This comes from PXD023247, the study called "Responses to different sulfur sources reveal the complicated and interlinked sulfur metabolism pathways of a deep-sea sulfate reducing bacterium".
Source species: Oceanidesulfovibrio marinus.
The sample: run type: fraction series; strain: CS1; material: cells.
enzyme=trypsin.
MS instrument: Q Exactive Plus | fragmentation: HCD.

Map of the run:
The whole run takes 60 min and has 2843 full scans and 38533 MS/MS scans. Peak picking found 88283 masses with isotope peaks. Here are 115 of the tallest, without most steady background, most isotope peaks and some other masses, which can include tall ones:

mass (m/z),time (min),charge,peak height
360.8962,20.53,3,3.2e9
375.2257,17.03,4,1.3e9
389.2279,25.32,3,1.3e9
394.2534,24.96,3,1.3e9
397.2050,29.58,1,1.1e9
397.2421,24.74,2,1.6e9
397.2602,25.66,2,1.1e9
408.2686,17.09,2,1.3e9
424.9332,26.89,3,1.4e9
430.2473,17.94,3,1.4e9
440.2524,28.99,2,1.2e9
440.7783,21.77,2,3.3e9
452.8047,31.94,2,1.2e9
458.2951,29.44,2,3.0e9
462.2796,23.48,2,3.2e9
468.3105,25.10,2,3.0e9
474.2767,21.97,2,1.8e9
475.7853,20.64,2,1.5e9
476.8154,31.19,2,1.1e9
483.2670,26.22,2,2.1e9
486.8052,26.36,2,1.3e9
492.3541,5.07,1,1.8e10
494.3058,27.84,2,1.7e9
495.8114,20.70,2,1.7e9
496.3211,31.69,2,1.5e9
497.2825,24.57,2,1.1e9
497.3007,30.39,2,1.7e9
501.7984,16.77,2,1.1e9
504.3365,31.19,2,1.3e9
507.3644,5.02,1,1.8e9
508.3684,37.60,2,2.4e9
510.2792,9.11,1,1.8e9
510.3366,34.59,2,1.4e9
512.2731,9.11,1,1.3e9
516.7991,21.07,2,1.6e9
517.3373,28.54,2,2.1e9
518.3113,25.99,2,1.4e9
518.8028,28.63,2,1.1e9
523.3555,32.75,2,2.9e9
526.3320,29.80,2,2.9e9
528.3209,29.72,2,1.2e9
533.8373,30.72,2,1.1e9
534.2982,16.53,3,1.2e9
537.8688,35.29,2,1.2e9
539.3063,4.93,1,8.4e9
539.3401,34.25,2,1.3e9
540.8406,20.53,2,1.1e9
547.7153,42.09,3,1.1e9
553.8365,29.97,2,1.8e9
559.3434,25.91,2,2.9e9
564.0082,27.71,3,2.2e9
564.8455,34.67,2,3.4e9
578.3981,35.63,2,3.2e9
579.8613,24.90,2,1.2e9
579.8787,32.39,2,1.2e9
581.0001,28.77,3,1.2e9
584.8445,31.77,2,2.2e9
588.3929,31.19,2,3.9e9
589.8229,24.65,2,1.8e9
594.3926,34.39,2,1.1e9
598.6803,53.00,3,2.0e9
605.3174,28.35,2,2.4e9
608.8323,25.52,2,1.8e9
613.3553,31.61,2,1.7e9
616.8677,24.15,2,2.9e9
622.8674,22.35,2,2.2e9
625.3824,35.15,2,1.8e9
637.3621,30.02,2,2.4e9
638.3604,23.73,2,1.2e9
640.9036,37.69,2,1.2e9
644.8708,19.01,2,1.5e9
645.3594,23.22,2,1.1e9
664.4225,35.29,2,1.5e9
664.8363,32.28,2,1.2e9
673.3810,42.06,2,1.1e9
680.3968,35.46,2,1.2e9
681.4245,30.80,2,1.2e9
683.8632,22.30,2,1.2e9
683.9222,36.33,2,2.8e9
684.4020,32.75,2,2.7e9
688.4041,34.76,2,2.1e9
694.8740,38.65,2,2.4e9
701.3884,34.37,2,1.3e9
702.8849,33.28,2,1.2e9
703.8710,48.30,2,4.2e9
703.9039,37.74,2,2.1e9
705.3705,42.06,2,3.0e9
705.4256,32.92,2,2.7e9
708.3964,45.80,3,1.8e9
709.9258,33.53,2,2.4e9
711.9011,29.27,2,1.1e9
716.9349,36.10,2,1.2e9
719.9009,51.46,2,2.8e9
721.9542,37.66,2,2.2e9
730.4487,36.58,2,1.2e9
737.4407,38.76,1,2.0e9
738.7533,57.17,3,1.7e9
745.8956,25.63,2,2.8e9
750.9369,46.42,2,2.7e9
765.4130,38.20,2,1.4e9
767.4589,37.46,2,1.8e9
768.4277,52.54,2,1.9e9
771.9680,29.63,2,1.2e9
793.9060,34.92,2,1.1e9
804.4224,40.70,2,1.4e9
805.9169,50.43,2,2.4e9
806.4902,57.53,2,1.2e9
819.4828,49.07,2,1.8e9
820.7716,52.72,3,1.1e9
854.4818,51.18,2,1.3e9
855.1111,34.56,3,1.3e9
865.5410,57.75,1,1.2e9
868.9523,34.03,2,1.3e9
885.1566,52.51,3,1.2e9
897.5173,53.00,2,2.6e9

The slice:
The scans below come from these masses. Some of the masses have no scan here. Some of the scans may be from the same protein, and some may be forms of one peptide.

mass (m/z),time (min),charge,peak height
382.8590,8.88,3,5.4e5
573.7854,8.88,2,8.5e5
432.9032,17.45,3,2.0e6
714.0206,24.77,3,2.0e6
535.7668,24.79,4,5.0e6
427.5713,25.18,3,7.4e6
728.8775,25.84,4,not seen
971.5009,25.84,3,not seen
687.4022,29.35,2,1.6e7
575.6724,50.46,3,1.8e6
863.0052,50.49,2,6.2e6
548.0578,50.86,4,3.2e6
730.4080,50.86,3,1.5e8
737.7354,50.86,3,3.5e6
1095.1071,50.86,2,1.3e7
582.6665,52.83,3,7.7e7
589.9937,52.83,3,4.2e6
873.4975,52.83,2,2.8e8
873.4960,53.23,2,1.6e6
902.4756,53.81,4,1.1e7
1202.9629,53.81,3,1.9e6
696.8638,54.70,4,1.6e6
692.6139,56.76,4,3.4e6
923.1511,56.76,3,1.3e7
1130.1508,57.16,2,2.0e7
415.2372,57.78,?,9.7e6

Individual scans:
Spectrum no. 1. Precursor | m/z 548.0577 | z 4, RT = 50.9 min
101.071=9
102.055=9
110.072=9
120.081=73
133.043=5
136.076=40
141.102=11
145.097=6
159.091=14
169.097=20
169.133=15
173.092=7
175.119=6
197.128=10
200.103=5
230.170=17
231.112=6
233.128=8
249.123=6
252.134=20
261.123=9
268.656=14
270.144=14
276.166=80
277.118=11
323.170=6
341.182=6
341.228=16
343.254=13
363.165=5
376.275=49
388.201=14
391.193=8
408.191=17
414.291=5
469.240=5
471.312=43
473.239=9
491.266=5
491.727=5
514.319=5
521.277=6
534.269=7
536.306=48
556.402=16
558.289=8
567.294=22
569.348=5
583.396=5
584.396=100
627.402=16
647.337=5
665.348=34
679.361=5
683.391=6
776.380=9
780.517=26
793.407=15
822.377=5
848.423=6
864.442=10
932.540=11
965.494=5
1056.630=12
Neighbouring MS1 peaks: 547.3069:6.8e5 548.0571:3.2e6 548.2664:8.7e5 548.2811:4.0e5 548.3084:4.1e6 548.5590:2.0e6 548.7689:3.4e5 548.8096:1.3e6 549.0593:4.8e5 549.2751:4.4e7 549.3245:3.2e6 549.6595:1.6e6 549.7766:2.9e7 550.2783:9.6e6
Assigned peaks: 376.275: y1, 536.306: y2, 268.656: y2^2, 665.348: y3, 793.407: y4, 864.442: y5, 965.494: y6, 567.294: y8^2, 343.254: b1, 414.291: b2, 471.312: b3, 584.396: b4, 780.517: b6, 1056.630: b8, 647.337: y3-H2O, 776.380: y4-NH3, 388.201: y4-H2O^2, 558.289: y8-H2O^2, 556.402: a4, 141.102: internal-PA-CO, 145.097: internal-AT-CO, 169.097: internal-PA, 169.133: internal-PV-CO, 173.092: internal-AT, 197.128: internal-PV, 200.103: internal-AQ, 249.123: internal-FE-CO, 252.134: internal-PAT-H2O, 270.144: internal-PAT, 277.118: internal-FE, 341.182: internal-PATA, 469.240: internal-PATAQ, 473.239: internal-PVFE, 101.071: Q immonium, 102.055: E immonium, 120.081: F immonium, 133.043: C(cam) immonium, 230.170: intact tag
Plausible peptides: {"[TMT6plex]-LAGLPVFEPATAQEC[Carbamidomethyl]K[TMT6plex]": "99%"}

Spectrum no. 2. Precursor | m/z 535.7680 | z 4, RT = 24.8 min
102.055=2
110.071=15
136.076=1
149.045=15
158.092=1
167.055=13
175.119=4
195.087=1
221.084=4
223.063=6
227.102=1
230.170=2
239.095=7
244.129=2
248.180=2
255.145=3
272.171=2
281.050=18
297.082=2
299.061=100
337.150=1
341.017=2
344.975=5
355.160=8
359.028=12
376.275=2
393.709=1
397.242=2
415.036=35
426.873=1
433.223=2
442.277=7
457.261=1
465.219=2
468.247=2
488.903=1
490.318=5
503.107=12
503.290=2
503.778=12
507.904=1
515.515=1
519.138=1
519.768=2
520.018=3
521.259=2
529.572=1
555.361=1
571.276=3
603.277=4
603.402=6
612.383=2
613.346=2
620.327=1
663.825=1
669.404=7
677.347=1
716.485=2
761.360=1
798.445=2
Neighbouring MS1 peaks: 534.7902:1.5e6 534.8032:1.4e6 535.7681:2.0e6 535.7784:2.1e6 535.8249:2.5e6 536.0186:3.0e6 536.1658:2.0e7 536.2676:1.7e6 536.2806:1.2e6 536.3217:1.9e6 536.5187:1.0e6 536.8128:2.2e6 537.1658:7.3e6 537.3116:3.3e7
Assigned peaks: 175.119: y1, 272.171: y2, 442.277: y4, 555.361: y5, 612.383: y6, 669.404: y7, 798.445: y8, 663.825: y12^2, 521.259: b3, 620.327: b4, 677.347: b5, 465.219: b7^2, 603.277: b9^2, 158.092: y1-NH3, 255.145: y2-NH3, 457.261: b3-CH4SO, 613.346: b5-CH4SO, 519.768: parent-CH4SO^4, 102.055: E immonium, 110.071: H immonium, 230.170: intact tag, 520.018: parent-CH4SO^4 isotope
Plausible peptides: {"[TMT6plex]-M[Oxidation]SGVGHDFEHEGGIGLPR": "99%"}

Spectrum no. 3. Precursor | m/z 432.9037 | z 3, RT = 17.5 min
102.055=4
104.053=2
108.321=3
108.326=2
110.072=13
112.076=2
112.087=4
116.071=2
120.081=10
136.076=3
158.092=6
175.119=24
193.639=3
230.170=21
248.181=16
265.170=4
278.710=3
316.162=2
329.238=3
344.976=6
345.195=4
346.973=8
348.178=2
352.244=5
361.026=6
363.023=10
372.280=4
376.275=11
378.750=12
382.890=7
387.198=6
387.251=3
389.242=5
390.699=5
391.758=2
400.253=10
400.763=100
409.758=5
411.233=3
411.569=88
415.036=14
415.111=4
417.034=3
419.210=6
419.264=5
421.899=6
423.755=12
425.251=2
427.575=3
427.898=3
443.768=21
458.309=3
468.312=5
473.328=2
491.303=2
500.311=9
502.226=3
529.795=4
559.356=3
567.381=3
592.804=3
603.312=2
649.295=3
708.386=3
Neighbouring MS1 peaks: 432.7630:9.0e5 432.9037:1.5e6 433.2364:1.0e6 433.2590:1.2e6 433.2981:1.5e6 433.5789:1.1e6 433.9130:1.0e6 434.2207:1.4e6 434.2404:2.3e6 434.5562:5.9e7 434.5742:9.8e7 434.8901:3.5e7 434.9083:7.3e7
Assigned peaks: 175.119: y1, 193.639: b1^2, 423.755: b5^2, 158.092: y1-NH3, 387.198: y3-CH4SO, 502.226: y4-CH4SO, 649.295: y5-CH4SO, 468.312: b2-NH3, 567.381: b3-NH3, 411.569: parent-CH4SO^3, 102.055: E immonium, 104.053: M immonium, 112.087: R-NH3 immonium, 120.081: F immonium, 230.170: intact tag
Plausible peptides: {"[TMT6plex]-RVVFDM[Oxidation]ER": "90%"}

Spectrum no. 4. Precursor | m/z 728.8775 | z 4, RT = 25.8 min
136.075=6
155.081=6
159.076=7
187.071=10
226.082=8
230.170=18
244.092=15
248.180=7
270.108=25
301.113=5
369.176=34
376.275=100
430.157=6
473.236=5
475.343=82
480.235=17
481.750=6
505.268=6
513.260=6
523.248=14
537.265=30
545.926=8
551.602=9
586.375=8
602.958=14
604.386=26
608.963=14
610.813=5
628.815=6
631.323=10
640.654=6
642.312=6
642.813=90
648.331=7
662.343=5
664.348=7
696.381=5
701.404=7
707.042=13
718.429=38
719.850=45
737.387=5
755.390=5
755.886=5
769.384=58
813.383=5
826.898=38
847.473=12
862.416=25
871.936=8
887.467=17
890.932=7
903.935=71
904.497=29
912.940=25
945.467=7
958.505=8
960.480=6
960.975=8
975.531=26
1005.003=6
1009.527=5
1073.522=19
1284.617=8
Assigned peaks: 376.275: y1, 475.343: y2, 604.386: y3, 718.429: y4, 847.473: y5, 904.497: y6, 975.531: y7, 945.467: b7, 473.236: b7^2, 1073.522: b8, 537.265: b8^2, 1284.617: b10, 642.813: b10^2, 719.850: b12^2, 769.384: b13^2, 826.898: b14^2, 862.416: b15^2, 912.940: b16^2, 1005.003: b18^2, 586.375: y3-H2O, 701.404: y4-NH3, 887.467: y6-NH3, 958.505: y7-NH3, 1009.527: b8-CH4SO, 903.935: b16-H2O^2, 960.480: b17-H2O^2, 960.975: b17-NH3^2, 155.081: internal-PG, 159.076: internal-TG, 187.071: internal-DA, 226.082: internal-EN-H2O, 244.092: internal-EN, 301.113: internal-GEN, 369.176: internal-PGVD, 430.157: internal-GENE, 230.170: intact tag
Plausible peptides: {"[TMT6plex]-TTAM[Oxidation]TGHQPNPGVDATLAGENEVK[TMT6plex]": "99%"}

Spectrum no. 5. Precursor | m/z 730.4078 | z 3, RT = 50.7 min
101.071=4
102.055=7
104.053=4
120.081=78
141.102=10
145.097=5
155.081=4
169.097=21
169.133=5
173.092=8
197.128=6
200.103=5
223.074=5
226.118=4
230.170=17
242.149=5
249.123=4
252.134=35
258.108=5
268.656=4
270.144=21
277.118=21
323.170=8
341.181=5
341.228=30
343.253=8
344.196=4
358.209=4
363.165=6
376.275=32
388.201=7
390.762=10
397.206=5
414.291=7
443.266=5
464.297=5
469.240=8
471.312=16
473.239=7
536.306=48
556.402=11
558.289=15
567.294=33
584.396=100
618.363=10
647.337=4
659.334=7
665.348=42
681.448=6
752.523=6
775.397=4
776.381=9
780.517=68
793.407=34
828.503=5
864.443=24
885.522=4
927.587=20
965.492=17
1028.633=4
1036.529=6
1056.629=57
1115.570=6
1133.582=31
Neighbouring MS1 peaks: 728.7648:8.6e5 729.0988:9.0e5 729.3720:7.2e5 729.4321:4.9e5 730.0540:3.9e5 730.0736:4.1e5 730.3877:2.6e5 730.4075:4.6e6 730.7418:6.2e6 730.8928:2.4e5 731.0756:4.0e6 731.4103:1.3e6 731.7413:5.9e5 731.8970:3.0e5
The same neutral mass as scan 1, at another charge and at about the same time. Recurring here: that scan's y1, y2, y2^2, y3, y4, y5, y6 and y8^2.
Assigned peaks: 376.275: y1, 536.306: y2, 268.656: y2^2, 665.348: y3, 793.407: y4, 397.206: y4^2, 864.443: y5, 965.492: y6, 1036.529: y7, 1133.582: y8, 567.294: y8^2, 343.253: b1, 414.291: b2, 471.312: b3, 584.396: b4, 681.448: b5, 780.517: b6, 927.587: b7, 1056.629: b8, 647.337: y3-H2O, 775.397: y4-H2O, 776.381: y4-NH3, 388.201: y4-H2O^2, 1115.570: y8-H2O, 558.289: y8-H2O^2, 556.402: a4, 752.523: a6, 1028.633: a8, 141.102: internal-PA-CO, 145.097: internal-AT-CO, 155.081: internal-AT-H2O, 169.097: internal-PA, 169.133: internal-PV-CO, 173.092: internal-AT, 197.128: internal-PV, 200.103: internal-AQ, 242.149: internal-AGL, 249.123: internal-FE-CO, 252.134: internal-PAT-H2O, 258.108: internal-QE, 270.144: internal-PAT, 277.118: internal-FE, 341.181: internal-PATA, 344.196: internal-PVF, 469.240: internal-PATAQ, 473.239: internal-PVFE, 101.071: Q immonium, 102.055: E immonium, 120.081: F immonium, 230.170: intact tag
Plausible peptides: {"[TMT6plex]-LAGLPVFEPATAQEC[Carbamidomethyl]K[TMT6plex]": "99%"}

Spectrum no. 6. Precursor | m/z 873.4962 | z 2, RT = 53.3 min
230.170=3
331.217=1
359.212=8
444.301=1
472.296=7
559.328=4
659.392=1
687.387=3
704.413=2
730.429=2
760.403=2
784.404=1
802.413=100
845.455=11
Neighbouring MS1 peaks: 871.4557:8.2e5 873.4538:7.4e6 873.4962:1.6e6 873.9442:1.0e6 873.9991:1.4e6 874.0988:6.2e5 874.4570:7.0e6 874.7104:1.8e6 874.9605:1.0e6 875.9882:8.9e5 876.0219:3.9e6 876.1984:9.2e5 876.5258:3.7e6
Assigned peaks: 230.170: intact tag
Plausible peptides: {"[TMT6plex]-VLIAEEPC[Carbamidomethyl]VLFAR": "60%"}

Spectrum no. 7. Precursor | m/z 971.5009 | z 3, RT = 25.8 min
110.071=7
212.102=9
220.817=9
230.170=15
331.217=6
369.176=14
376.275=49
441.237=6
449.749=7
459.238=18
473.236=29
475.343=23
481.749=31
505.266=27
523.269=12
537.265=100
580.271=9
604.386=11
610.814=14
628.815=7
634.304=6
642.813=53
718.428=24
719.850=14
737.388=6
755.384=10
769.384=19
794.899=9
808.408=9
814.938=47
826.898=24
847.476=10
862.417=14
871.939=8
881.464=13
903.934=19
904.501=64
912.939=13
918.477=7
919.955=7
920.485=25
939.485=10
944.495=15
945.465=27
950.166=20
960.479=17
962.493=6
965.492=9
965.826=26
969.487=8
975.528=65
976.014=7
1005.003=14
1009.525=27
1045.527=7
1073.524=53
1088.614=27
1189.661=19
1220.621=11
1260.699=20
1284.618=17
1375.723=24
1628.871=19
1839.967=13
The same neutral mass as scan 4, at another charge and at about the same time. Recurring here: that scan's b18^2, y1, y2, y3, y4, y5, y6 and y7.
Assigned peaks: 376.275: y1, 475.343: y2, 604.386: y3, 718.428: y4, 847.476: y5, 904.501: y6, 975.528: y7, 1088.614: y8, 1189.661: y9, 1260.699: y10, 1375.723: y11, 1628.871: y14, 814.938: y14^2, 1839.967: y16, 920.485: y16^2, 331.217: b1, 808.408: b6, 945.465: b7, 473.236: b7^2, 1073.524: b8, 537.265: b8^2, 1284.618: b10, 642.813: b10^2, 719.850: b12^2, 769.384: b13^2, 826.898: b14^2, 862.417: b15^2, 912.939: b16^2, 969.487: b17^2, 1005.003: b18^2, 881.464: b7-CH4SO, 1009.525: b8-CH4SO, 1220.621: b10-CH4SO, 634.304: b10-NH3^2, 903.934: b16-H2O^2, 960.479: b17-H2O^2, 1045.527: a8, 950.166: parent-CH4SO^3, 965.492: parent-H2O^3, 965.826: parent-NH3^3, 212.102: internal-PN, 369.176: internal-PGVD, 580.271: internal-PNPGVD, 110.071: H immonium, 230.170: intact tag
Plausible peptides: {"[TMT6plex]-TTAM[Oxidation]TGHQPNPGVDATLAGENEVK[TMT6plex]": "99%"}

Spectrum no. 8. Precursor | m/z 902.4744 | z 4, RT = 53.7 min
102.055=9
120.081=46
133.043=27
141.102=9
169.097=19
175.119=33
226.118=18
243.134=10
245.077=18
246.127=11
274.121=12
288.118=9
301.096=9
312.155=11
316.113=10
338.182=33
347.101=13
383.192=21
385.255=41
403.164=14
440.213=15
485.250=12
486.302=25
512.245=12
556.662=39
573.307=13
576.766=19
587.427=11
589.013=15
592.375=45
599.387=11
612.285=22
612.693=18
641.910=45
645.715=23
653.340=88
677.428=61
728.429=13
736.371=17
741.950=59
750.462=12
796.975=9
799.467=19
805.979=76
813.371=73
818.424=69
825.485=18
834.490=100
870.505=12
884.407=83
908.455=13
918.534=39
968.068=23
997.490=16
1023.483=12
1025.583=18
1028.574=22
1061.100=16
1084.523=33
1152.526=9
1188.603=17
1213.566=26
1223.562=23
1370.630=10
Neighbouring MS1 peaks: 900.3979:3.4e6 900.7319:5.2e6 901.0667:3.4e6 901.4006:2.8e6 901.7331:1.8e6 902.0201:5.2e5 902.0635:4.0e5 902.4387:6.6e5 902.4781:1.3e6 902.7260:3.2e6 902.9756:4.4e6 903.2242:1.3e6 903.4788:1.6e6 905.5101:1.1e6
Assigned peaks: 175.119: y1, 338.182: y2, 485.250: y3, 653.340: y5, 813.371: y6, 884.407: y7, 997.490: y8, 1084.523: y9, 1213.566: y10, 587.427: b1, 592.375: b7^2, 641.910: b8^2, 677.428: b9^2, 741.950: b10^2, 805.979: b11^2, 834.490: b12^2, 918.534: b14^2, 968.068: b15^2, 1025.583: b16^2, 1061.100: b17^2, 796.975: b11-H2O^2, 825.485: b12-H2O^2, 141.102: internal-PA-CO, 169.097: internal-PA, 226.118: internal-GPA, 243.134: internal-LE, 246.127: internal-C[Carbamidomethyl]L-CO, 274.121: internal-C[Carbamidomethyl]L, 347.101: internal-DAC[Carbamidomethyl], 383.192: internal-PAVD, 403.164: internal-C[Carbamidomethyl]LE, 102.055: E immonium, 120.081: F immonium, 133.043: C(cam) immonium
Plausible peptides: {"[TMT6plex]-K[TMT6plex]PTVIADVAEQGPAVDAC[Carbamidomethyl]LESLAC[Carbamidomethyl]PAFYR": "99%"}
Probably co-isolated: [TMT6plex]-DEVYTADEAFFC[Carbamidomethyl]GTAAELTPIR (3+, m/z 902.44): 385.255: y3, 486.302: y4, 573.307: b3, 599.387: y5, 728.429: y6, 736.371: b4, 799.467: y7, 870.505: y8, 908.455: b6, 1023.483: b7, 1028.574: y10, 1152.526: b8, 1188.603: y11, 1223.562: b9, 1370.630: b10

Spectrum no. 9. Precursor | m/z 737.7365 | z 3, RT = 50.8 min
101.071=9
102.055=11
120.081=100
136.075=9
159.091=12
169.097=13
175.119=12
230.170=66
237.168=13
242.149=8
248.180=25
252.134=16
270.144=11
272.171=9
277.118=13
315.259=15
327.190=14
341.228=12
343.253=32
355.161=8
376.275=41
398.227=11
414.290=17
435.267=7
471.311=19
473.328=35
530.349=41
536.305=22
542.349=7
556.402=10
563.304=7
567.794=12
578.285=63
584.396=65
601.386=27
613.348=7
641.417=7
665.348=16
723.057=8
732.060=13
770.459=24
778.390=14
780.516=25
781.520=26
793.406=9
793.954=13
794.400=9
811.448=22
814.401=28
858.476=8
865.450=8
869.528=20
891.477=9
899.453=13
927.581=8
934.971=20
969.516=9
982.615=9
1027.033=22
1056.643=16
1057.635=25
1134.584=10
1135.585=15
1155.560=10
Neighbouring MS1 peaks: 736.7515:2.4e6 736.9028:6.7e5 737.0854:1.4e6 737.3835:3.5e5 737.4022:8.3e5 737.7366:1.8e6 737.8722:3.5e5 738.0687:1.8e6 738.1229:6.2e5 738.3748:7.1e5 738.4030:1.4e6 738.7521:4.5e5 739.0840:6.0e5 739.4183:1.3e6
Assigned peaks: -
Plausible peptides: no confident match

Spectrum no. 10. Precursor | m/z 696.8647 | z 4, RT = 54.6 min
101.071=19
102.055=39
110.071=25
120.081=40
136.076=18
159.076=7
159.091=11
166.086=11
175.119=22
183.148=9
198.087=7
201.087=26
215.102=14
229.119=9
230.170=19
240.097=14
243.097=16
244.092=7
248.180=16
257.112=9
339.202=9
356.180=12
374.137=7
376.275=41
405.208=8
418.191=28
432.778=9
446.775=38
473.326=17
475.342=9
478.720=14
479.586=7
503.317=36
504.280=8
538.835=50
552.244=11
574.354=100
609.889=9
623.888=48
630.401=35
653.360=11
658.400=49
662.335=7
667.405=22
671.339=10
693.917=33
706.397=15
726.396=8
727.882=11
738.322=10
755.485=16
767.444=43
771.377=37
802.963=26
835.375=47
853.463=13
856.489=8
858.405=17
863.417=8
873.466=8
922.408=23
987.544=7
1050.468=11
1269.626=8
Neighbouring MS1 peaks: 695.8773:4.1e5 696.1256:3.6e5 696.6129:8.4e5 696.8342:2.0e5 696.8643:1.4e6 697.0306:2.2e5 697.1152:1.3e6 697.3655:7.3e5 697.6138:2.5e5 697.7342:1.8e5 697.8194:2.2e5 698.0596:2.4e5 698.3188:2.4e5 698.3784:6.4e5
Assigned peaks: 175.119: y1, 405.208: y3, 552.244: y4, 738.322: y5, 835.375: y6, 418.191: y6^2, 922.408: y7, 1050.468: y8, 755.485: b5, 446.775: b6^2, 503.317: b7^2, 538.835: b8^2, 574.354: b9^2, 623.888: b10^2, 667.405: b11^2, 767.444: b13^2, 802.963: b14^2, 771.377: y6-CH4SO, 858.405: y7-CH4SO, 658.400: b11-H2O^2, 693.917: b12-H2O^2, 159.076: internal-SA, 201.087: internal-AE, 229.119: internal-LD, 101.071: Q immonium, 102.055: E immonium, 110.071: H immonium, 159.091: W immonium, 230.170: intact tag
Plausible peptides: {"[TMT6plex]-LALLDHLAAVSAEAEQSPWM[Oxidation]TER with an M+1 precursor": "95%"}

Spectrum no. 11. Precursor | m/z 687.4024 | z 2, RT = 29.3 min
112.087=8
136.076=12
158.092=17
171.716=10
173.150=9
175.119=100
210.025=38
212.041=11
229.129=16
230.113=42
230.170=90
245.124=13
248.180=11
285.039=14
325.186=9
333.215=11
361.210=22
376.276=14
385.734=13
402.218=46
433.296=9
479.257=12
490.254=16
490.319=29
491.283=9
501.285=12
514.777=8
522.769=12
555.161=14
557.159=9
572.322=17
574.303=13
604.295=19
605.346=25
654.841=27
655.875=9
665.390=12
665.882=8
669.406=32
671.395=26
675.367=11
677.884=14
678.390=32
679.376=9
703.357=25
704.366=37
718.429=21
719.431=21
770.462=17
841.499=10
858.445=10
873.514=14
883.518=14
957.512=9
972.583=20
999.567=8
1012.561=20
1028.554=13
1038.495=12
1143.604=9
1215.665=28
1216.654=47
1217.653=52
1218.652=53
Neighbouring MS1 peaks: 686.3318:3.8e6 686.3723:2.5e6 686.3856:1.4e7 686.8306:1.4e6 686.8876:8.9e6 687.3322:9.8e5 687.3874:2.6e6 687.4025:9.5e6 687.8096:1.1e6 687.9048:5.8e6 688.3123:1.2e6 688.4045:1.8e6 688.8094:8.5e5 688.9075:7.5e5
Assigned peaks: 175.119: y1, 873.514: y9, 972.583: y10, 402.218: b2, 501.285: b3, 572.322: b4, 671.395: b5, 770.462: b6, 841.499: b7, 999.567: b9, 158.092: y1-NH3, 245.124: y2-NH3, 678.390: parent-H2O^2, 230.113: internal-ATG, 112.087: R-NH3 immonium, 230.170: intact tag
Plausible peptides: {"[TMT6plex]-GDVAVVATGISR": "99%"}

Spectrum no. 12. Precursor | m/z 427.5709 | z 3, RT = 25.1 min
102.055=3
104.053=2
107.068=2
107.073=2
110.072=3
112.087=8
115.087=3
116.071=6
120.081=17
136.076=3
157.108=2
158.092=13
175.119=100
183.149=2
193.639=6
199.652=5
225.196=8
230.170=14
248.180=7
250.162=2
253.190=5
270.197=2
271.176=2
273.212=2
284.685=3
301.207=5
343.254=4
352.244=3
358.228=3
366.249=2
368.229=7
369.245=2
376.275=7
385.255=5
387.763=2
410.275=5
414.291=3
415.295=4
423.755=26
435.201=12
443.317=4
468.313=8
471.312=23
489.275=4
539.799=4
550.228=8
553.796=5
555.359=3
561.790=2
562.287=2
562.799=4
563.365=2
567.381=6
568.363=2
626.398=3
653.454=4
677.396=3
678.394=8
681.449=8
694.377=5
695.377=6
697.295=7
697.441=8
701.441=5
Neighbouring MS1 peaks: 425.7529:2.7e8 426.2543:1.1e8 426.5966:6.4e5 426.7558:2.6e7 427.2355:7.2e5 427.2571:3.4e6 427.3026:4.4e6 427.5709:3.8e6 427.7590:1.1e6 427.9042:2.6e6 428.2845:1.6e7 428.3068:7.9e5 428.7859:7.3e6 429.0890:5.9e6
Relative to scan 3, this peptide measures about 16.00 Da lighter. Shared peaks include scan 3's b1^2, b5^2 and y1.
Assigned peaks: 175.119: y1, 435.201: y3, 550.228: y4, 697.295: y5, 193.639: b1^2, 423.755: b5^2, 489.275: b6^2, 553.796: b7^2, 157.108: y1-H2O, 158.092: y1-NH3, 468.313: b2-NH3, 567.381: b3-NH3, 102.055: E immonium, 104.053: M immonium, 112.087: R-NH3 immonium, 120.081: F immonium, 230.170: intact tag
Plausible peptides: {"[TMT6plex]-RVVFDMER": "99%"}

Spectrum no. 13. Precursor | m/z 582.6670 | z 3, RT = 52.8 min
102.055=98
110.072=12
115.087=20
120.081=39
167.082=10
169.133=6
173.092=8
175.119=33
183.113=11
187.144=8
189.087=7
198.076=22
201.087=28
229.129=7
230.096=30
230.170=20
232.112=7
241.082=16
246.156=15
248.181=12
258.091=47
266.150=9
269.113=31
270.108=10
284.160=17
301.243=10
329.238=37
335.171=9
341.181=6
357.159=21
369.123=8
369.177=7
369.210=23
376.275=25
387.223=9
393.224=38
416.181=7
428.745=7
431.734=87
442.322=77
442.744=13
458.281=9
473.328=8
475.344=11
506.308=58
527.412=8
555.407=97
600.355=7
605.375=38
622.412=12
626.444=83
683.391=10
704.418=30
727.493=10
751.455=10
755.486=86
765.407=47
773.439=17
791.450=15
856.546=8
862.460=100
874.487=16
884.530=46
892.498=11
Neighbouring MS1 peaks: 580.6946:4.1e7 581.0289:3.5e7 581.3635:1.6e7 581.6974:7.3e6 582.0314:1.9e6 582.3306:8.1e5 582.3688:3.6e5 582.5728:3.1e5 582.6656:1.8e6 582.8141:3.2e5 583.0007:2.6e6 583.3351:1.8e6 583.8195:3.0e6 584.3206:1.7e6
Assigned peaks: 175.119: y1, 246.156: y2, 393.224: y3, 506.308: y4, 605.375: y5, 765.407: y6, 862.460: y7, 431.734: y7^2, 329.238: b1, 442.322: b2, 555.407: b3, 626.444: b4, 755.486: b5, 884.530: b6, 229.129: y2-NH3, 301.243: a1, 527.412: a3, 727.493: a5, 173.092: internal-AE-CO, 201.087: internal-AE, 230.096: internal-PC[Carbamidomethyl]-CO, 258.091: internal-PC[Carbamidomethyl], 357.159: internal-PC[Carbamidomethyl]V, 102.055: E immonium, 120.081: F immonium, 230.170: intact tag
Plausible peptides: {"[TMT6plex]-VLIAEEPC[Carbamidomethyl]VLFAR": "99%"}

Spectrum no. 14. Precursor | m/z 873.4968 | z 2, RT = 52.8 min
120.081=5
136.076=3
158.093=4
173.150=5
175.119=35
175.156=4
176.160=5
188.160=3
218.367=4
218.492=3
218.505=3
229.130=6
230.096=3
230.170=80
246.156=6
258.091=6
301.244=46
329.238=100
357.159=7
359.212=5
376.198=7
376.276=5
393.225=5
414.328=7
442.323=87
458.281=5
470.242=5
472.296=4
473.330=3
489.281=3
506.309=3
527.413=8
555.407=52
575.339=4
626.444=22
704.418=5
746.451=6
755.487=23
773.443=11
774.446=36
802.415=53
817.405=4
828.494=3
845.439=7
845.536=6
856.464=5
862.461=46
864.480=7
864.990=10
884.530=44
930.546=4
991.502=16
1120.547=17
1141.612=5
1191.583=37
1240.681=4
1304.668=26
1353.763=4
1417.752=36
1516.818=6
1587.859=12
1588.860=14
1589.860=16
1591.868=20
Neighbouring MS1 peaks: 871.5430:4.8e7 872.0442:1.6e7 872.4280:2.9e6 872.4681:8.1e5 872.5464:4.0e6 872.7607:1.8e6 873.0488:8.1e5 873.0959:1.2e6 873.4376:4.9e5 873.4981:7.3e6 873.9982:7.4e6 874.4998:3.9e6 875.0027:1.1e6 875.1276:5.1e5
The same neutral mass as scan 13, at another charge and at about the same time. Shared peaks include that scan's b4, b5, b6, y1, y2, y3, y4 and y7.
Assigned peaks: 175.119: y1, 246.156: y2, 393.225: y3, 506.309: y4, 862.461: y7, 991.502: y8, 1120.547: y9, 1191.583: y10, 1304.668: y11, 1417.752: y12, 329.238: b1, 442.323: b2, 555.407: b3, 626.444: b4, 755.487: b5, 884.530: b6, 1141.612: b8, 1240.681: b9, 1353.763: b10, 158.093: y1-NH3, 229.130: y2-NH3, 376.198: y3-NH3, 489.281: y4-NH3, 845.439: y7-NH3, 301.244: a1, 414.328: a2, 527.413: a3, 864.990: parent-NH3^2, 230.096: internal-PC[Carbamidomethyl]-CO, 258.091: internal-PC[Carbamidomethyl], 357.159: internal-PC[Carbamidomethyl]V, 470.242: internal-PC[Carbamidomethyl]VL, 120.081: F immonium, 230.170: intact tag
Plausible peptides: {"[TMT6plex]-VLIAEEPC[Carbamidomethyl]VLFAR": "99%"}

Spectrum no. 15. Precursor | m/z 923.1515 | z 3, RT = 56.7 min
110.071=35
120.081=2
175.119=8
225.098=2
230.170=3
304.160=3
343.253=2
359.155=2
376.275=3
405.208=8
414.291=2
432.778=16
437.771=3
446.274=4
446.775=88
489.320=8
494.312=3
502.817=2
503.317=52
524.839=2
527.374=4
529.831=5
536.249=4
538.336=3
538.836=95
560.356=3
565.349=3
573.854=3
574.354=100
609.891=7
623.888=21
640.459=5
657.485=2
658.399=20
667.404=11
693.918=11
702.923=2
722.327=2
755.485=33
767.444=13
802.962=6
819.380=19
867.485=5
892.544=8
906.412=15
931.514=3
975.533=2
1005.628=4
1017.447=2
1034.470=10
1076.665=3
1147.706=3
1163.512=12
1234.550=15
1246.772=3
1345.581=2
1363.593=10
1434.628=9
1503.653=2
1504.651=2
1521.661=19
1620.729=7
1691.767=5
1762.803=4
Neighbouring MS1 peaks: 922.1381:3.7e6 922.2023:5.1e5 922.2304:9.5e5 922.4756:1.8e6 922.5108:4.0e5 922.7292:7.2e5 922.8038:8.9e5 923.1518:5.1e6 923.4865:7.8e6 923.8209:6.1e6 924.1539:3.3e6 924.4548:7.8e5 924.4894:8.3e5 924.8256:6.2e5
Assigned peaks: 175.119: y1, 304.160: y2, 405.208: y3, 536.249: y4, 722.327: y5, 819.380: y6, 906.412: y7, 1034.470: y8, 1163.512: y9, 1234.550: y10, 1363.593: y11, 1434.628: y12, 1521.661: y13, 1620.729: y14, 1691.767: y15, 1762.803: y16, 343.253: b1, 414.291: b2, 527.374: b3, 640.459: b4, 755.485: b5, 892.544: b6, 446.775: b6^2, 1005.628: b7, 503.317: b7^2, 1076.665: b8, 538.836: b8^2, 1147.706: b9, 574.354: b9^2, 1246.772: b10, 623.888: b10^2, 667.404: b11^2, 702.923: b12^2, 767.444: b13^2, 802.962: b14^2, 867.485: b15^2, 931.514: b16^2, 1017.447: y8-NH3, 1345.581: y11-H2O, 1503.653: y13-H2O, 437.771: b6-H2O^2, 494.312: b7-H2O^2, 529.831: b8-H2O^2, 565.349: b9-H2O^2, 658.399: b11-H2O^2, 693.918: b12-H2O^2, 359.155: internal-SAEA, 110.071: H immonium, 230.170: intact tag, 1504.651: y13-H2O isotope
Plausible peptides: {"[TMT6plex]-LALLDHLAAVSAEAEQSPWMTER": "99%"}

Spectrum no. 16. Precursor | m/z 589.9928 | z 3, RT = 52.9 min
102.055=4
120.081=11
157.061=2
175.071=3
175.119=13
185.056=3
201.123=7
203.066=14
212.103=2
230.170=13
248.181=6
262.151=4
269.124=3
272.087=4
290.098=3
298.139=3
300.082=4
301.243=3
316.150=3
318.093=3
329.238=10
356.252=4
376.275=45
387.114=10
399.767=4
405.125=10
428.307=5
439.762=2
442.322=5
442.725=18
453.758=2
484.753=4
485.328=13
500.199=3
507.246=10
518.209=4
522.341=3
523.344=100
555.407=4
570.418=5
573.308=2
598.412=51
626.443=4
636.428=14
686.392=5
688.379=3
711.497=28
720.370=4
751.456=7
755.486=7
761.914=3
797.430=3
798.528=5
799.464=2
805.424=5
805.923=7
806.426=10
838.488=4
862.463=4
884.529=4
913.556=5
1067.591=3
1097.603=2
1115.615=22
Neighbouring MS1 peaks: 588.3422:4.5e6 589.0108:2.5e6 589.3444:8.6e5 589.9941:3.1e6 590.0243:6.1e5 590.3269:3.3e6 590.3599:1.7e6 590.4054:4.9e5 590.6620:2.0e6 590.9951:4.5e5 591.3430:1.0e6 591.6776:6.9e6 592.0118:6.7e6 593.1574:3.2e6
Assigned peaks: 175.119: y1, 862.463: y7, 507.246: y8^2, 720.370: y12^2, 329.238: b1, 442.322: b2, 555.407: b3, 626.443: b4, 755.486: b5, 301.243: a1, 102.055: E immonium, 120.081: F immonium, 230.170: intact tag
Plausible peptides: {"[TMT6plex]-VLIAEEPC[Carbamidomethyl]VLFAR with a sodium ion in place of a proton (+21.982 Da); the site is not settled": "40%"}

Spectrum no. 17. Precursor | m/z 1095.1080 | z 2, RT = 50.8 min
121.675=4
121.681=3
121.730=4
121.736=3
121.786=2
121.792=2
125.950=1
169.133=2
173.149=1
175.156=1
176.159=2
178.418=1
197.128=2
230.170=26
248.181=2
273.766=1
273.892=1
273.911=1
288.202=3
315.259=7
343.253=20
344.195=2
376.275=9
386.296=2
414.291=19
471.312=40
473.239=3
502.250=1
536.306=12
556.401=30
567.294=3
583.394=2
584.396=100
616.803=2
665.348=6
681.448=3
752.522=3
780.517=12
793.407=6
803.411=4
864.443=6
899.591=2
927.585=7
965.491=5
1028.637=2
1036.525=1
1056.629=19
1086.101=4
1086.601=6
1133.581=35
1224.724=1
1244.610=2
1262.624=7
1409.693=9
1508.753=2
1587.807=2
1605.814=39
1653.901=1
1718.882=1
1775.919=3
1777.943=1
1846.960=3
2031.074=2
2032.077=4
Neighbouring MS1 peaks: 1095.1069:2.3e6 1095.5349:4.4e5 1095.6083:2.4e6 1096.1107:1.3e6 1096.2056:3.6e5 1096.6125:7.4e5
Same neutral mass as scan 5, at another charge and at about the same time. Shared peaks include that scan's y2, y3, y4, y5, y6, y7, y8 and y8^2.
Assigned peaks: 376.275: y1, 536.306: y2, 665.348: y3, 793.407: y4, 864.443: y5, 965.491: y6, 1036.525: y7, 1133.581: y8, 567.294: y8^2, 1262.624: y9, 1409.693: y10, 1508.753: y11, 1605.814: y12, 803.411: y12^2, 1718.882: y13, 1775.919: y14, 1846.960: y15, 343.253: b1, 414.291: b2, 471.312: b3, 584.396: b4, 681.448: b5, 780.517: b6, 927.585: b7, 1056.629: b8, 1224.724: b10, 1653.901: b14, 1244.610: y9-H2O, 1587.807: y12-H2O, 315.259: a1, 386.296: a2, 556.401: a4, 752.522: a6, 899.591: a7, 1028.637: a8, 1086.101: parent-H2O^2, 1086.601: parent-NH3^2, 169.133: internal-PV-CO, 197.128: internal-PV, 344.195: internal-PVF, 473.239: internal-PVFE, 230.170: intact tag
Plausible peptides: {"[TMT6plex]-LAGLPVFEPATAQEC[Carbamidomethyl]K[TMT6plex]": "99%"}

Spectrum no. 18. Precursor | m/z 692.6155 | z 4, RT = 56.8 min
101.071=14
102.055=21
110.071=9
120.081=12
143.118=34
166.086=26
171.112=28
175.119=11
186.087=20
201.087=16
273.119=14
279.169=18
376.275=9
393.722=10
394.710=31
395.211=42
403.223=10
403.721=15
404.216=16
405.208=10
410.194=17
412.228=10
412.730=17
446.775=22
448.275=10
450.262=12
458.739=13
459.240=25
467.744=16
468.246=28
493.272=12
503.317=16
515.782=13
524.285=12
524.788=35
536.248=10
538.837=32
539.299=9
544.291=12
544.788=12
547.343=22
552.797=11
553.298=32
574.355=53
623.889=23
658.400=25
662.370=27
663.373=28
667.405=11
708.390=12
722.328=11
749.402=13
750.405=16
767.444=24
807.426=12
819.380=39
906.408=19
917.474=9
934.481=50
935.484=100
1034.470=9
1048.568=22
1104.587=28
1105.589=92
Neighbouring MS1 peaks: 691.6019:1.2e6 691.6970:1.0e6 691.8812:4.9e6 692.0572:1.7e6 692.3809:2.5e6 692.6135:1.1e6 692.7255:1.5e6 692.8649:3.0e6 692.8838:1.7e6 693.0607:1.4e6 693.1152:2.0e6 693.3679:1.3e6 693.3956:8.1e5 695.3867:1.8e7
The same neutral mass as scan 15, in a different charge state and at about the same time. Recurring here: that scan's b13^2, y1, y3, y4, y5, y6, y7 and y8.
Assigned peaks: 175.119: y1, 405.208: y3, 536.248: y4, 722.328: y5, 819.380: y6, 410.194: y6^2, 906.408: y7, 1034.470: y8, 446.775: b6^2, 503.317: b7^2, 538.837: b8^2, 574.355: b9^2, 623.889: b10^2, 667.405: b11^2, 767.444: b13^2, 658.400: b11-H2O^2, 101.071: Q immonium, 102.055: E immonium, 110.071: H immonium
Plausible peptides: {"[TMT6plex]-LALLDHLAAVSAEAEQSPWMTER": "99%"}

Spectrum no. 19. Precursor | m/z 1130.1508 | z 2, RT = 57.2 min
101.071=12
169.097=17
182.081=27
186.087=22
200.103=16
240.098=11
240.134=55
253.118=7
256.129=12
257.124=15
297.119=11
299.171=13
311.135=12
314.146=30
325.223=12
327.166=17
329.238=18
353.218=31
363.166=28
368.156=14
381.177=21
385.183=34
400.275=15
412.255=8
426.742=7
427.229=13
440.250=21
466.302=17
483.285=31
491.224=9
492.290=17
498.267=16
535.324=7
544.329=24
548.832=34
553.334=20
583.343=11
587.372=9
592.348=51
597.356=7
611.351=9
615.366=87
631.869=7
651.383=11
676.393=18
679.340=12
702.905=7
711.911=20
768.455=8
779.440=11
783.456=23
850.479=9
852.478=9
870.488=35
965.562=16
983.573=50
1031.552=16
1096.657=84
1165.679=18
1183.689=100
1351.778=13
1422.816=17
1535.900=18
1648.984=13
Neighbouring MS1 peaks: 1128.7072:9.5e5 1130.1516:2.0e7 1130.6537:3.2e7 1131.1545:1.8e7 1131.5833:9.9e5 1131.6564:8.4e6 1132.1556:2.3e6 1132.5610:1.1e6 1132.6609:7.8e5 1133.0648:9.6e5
Assigned peaks: -
Plausible peptides: none found

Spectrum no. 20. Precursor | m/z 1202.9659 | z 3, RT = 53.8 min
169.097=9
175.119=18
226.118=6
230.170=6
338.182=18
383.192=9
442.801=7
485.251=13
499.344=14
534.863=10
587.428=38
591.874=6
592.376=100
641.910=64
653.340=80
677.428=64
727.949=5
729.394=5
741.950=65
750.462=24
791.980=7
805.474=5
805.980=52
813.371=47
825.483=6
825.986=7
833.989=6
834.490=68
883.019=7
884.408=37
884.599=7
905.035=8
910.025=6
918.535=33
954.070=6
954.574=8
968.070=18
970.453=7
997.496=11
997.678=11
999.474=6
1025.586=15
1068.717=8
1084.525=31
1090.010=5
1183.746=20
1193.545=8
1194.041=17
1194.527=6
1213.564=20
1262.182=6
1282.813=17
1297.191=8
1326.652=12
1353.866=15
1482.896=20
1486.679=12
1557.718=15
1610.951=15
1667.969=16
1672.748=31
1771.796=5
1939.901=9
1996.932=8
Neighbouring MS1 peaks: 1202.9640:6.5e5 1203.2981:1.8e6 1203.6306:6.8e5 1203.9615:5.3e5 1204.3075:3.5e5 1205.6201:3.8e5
Same neutral mass as scan 8, in a different charge state and at about the same time. Shared peaks include that scan's y2, y3, y5, y6, y7, y8, y9 and y10.
Assigned peaks: 175.119: y1, 338.182: y2, 485.251: y3, 653.340: y5, 813.371: y6, 884.408: y7, 997.496: y8, 1084.525: y9, 1213.564: y10, 1326.652: y11, 1486.679: y12, 1557.718: y13, 1672.748: y14, 1939.901: y17, 970.453: y17^2, 1996.932: y18, 587.428: b1, 884.599: b4, 442.801: b4^2, 997.678: b5, 499.344: b5^2, 1068.717: b6, 534.863: b6^2, 1183.746: b7, 592.376: b7^2, 1282.813: b8, 641.910: b8^2, 677.428: b9^2, 1482.896: b10, 741.950: b10^2, 1610.951: b11, 805.980: b11^2, 1667.969: b12, 834.490: b12^2, 883.019: b13^2, 918.535: b14^2, 968.070: b15^2, 1025.586: b16^2, 1262.182: b20^2, 825.483: b12-H2O^2, 910.025: b14-NH3^2, 1297.191: b21-NH3^2, 169.097: internal-PA, 226.118: internal-GPA, 383.192: internal-PAVD, 230.170: intact tag, 825.986: b12-H2O^2 isotope
Plausible peptides: {"[TMT6plex]-K[TMT6plex]PTVIADVAEQGPAVDAC[Carbamidomethyl]LESLAC[Carbamidomethyl]PAFYR": "99%"}

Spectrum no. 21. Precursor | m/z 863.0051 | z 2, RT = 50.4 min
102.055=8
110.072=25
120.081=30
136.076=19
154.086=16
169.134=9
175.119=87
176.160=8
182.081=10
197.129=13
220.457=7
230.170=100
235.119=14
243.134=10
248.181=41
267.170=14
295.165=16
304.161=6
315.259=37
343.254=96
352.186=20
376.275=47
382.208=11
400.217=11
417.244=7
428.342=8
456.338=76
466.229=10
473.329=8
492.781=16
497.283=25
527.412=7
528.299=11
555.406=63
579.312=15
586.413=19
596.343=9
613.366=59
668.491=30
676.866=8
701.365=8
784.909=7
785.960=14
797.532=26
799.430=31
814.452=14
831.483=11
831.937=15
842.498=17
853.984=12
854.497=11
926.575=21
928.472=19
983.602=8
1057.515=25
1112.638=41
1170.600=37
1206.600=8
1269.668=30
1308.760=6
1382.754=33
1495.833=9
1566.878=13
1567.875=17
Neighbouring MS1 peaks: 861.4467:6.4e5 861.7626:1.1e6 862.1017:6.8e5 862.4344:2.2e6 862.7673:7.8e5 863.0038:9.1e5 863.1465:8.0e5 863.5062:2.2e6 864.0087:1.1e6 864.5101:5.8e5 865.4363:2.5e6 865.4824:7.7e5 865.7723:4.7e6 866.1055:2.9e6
Assigned peaks: 175.119: y1, 304.161: y2, 417.244: y3, 613.366: y5, 799.430: y7, 400.217: y7^2, 928.472: y8, 1057.515: y9, 1170.600: y10, 1269.668: y11, 1382.754: y12, 343.254: b1, 456.338: b2, 555.406: b3, 668.491: b4, 797.532: b5, 926.575: b6, 983.602: b7, 1112.638: b8, 1308.760: b10, 596.343: y5-NH3, 315.259: a1, 428.342: a2, 527.412: a3, 854.497: parent-NH3^2, 169.134: internal-PV-CO, 197.129: internal-PV, 243.134: internal-LE, 102.055: E immonium, 230.170: intact tag
Plausible peptides: {"[TMT6plex]-LLVLEEGEPVLER": "99%"}

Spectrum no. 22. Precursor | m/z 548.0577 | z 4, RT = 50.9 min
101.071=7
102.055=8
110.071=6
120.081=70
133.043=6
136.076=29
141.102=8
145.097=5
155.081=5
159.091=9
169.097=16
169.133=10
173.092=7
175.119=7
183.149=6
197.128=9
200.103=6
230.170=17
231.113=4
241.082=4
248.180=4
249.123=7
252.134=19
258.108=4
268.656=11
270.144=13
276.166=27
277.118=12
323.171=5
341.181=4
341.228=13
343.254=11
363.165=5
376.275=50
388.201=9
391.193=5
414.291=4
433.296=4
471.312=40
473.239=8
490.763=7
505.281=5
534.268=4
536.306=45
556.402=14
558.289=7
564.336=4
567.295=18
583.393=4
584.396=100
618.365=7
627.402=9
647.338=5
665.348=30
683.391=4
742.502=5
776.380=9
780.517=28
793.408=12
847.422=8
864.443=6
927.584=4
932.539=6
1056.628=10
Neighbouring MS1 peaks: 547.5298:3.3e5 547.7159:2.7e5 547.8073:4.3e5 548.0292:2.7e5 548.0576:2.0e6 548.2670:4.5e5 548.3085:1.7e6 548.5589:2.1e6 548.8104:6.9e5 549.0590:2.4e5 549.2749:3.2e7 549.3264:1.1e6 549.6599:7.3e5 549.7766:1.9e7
The same precursor as scan 1 and at about the same time. Shared peaks include scan 1's b8, y1, y2, y2^2, y3, y4, y5 and y8^2.
Assigned peaks: 376.275: y1, 536.306: y2, 268.656: y2^2, 665.348: y3, 793.408: y4, 864.443: y5, 567.295: y8^2, 343.254: b1, 414.291: b2, 471.312: b3, 584.396: b4, 780.517: b6, 927.584: b7, 1056.628: b8, 647.338: y3-H2O, 776.380: y4-NH3, 388.201: y4-H2O^2, 847.422: y5-NH3, 558.289: y8-H2O^2, 556.402: a4, 141.102: internal-PA-CO, 145.097: internal-AT-CO, 155.081: internal-AT-H2O, 169.097: internal-PA, 169.133: internal-PV-CO, 173.092: internal-AT, 197.128: internal-PV, 200.103: internal-AQ, 249.123: internal-FE-CO, 252.134: internal-PAT-H2O, 258.108: internal-QE, 270.144: internal-PAT, 277.118: internal-FE, 341.181: internal-PATA, 473.239: internal-PVFE, 101.071: Q immonium, 102.055: E immonium, 120.081: F immonium, 133.043: C(cam) immonium, 230.170: intact tag
Plausible peptides: {"[TMT6plex]-LAGLPVFEPATAQEC[Carbamidomethyl]K[TMT6plex]": "99%"}

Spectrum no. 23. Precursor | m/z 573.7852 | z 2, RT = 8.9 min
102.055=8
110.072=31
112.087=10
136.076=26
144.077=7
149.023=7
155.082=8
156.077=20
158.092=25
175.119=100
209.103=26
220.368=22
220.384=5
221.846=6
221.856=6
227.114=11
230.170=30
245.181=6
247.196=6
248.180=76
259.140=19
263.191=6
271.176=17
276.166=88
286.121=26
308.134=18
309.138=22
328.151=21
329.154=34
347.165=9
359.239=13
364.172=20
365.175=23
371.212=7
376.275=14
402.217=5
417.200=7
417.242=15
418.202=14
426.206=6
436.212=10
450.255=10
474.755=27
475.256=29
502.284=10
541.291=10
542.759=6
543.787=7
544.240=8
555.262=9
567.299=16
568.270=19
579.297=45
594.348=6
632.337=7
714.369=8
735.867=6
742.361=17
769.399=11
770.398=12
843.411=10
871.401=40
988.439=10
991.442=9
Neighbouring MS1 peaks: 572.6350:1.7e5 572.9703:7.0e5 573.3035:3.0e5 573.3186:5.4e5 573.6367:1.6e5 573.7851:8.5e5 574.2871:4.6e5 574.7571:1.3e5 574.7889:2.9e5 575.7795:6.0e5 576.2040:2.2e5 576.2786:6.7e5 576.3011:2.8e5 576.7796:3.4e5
Assigned peaks: 175.119: y1, 276.166: y2, 568.270: y4, 450.255: b2, 579.297: b3, 742.361: b4, 871.401: b5, 158.092: y1-NH3, 259.140: y2-NH3, 714.369: a4, 843.411: a5, 102.055: E immonium, 112.087: R-NH3 immonium, 136.076: Y immonium, 230.170: intact tag
Plausible peptides: {"[TMT6plex]-YGEYETR": "95%"}

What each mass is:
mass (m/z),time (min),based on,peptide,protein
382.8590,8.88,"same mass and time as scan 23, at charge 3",[TMT6plex]-YGEYETR,iorA
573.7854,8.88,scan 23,[TMT6plex]-YGEYETR,iorA
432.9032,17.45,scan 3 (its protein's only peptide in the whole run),[TMT6plex]-RVVFDM[Oxidation]ER,(Fe-S)-binding protein (A0A6P1ZIN7) (rests on one peptide)
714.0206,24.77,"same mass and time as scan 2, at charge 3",[TMT6plex]-M[Oxidation]SGVGHDFEHEGGIGLPR,iorA
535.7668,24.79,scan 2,[TMT6plex]-M[Oxidation]SGVGHDFEHEGGIGLPR,iorA
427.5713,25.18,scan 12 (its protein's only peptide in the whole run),[TMT6plex]-RVVFDMER,(Fe-S)-binding protein (A0A6P1ZIN7) (rests on one peptide)
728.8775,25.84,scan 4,[TMT6plex]-TTAM[Oxidation]TGHQPNPGVDATLAGENEVK[TMT6plex],iorA
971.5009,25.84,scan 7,[TMT6plex]-TTAM[Oxidation]TGHQPNPGVDATLAGENEVK[TMT6plex],iorA
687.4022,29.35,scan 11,[TMT6plex]-GDVAVVATGISR,iorA
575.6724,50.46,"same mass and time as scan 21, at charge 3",[TMT6plex]-LLVLEEGEPVLER,iorA
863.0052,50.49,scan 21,[TMT6plex]-LLVLEEGEPVLER,iorA
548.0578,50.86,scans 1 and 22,[TMT6plex]-LAGLPVFEPATAQEC[Carbamidomethyl]K[TMT6plex],iorA
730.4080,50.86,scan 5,[TMT6plex]-LAGLPVFEPATAQEC[Carbamidomethyl]K[TMT6plex],iorA
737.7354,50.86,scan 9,no label,-
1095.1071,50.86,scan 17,[TMT6plex]-LAGLPVFEPATAQEC[Carbamidomethyl]K[TMT6plex],iorA
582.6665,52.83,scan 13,[TMT6plex]-VLIAEEPC[Carbamidomethyl]VLFAR,iorA
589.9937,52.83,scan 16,[TMT6plex]-VLIAEEPC[Carbamidomethyl]VLFAR with a sodium ion in place of a proton (+21.982 Da) (unlocalised) (only a guess),"iorA, if the peptide is right"
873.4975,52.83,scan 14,[TMT6plex]-VLIAEEPC[Carbamidomethyl]VLFAR,iorA
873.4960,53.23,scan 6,[TMT6plex]-VLIAEEPC[Carbamidomethyl]VLFAR (uncertain),"iorA, if the peptide is right"
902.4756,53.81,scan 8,[TMT6plex]-K[TMT6plex]PTVIADVAEQGPAVDAC[Carbamidomethyl]LESLAC[Carbamidomethyl]PAFYR,iorA
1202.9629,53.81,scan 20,[TMT6plex]-K[TMT6plex]PTVIADVAEQGPAVDAC[Carbamidomethyl]LESLAC[Carbamidomethyl]PAFYR,iorA
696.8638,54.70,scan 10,[TMT6plex]-LALLDHLAAVSAEAEQSPWM[Oxidation]TER with an M+1 precursor,iorA
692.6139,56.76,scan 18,[TMT6plex]-LALLDHLAAVSAEAEQSPWMTER,iorA
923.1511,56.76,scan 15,[TMT6plex]-LALLDHLAAVSAEAEQSPWMTER,iorA
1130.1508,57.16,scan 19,no label,-
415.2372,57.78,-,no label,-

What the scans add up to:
- Scans 1, 2, 4, 5, 7, 8, 10, 11, 13, 14, 15, 17, 18, 20, 21, 22 and 23: 9 peptides of Indolepyruvate oxidoreductase subunit IorA (iorA, A0ABX6NCR0). These scans cover residues 140-155, 223-245, 248-259, 301-313, 332-356, 493-516, 557-569 and 575-603 of its 640 residues. Scans 6 and 16 may belong here too.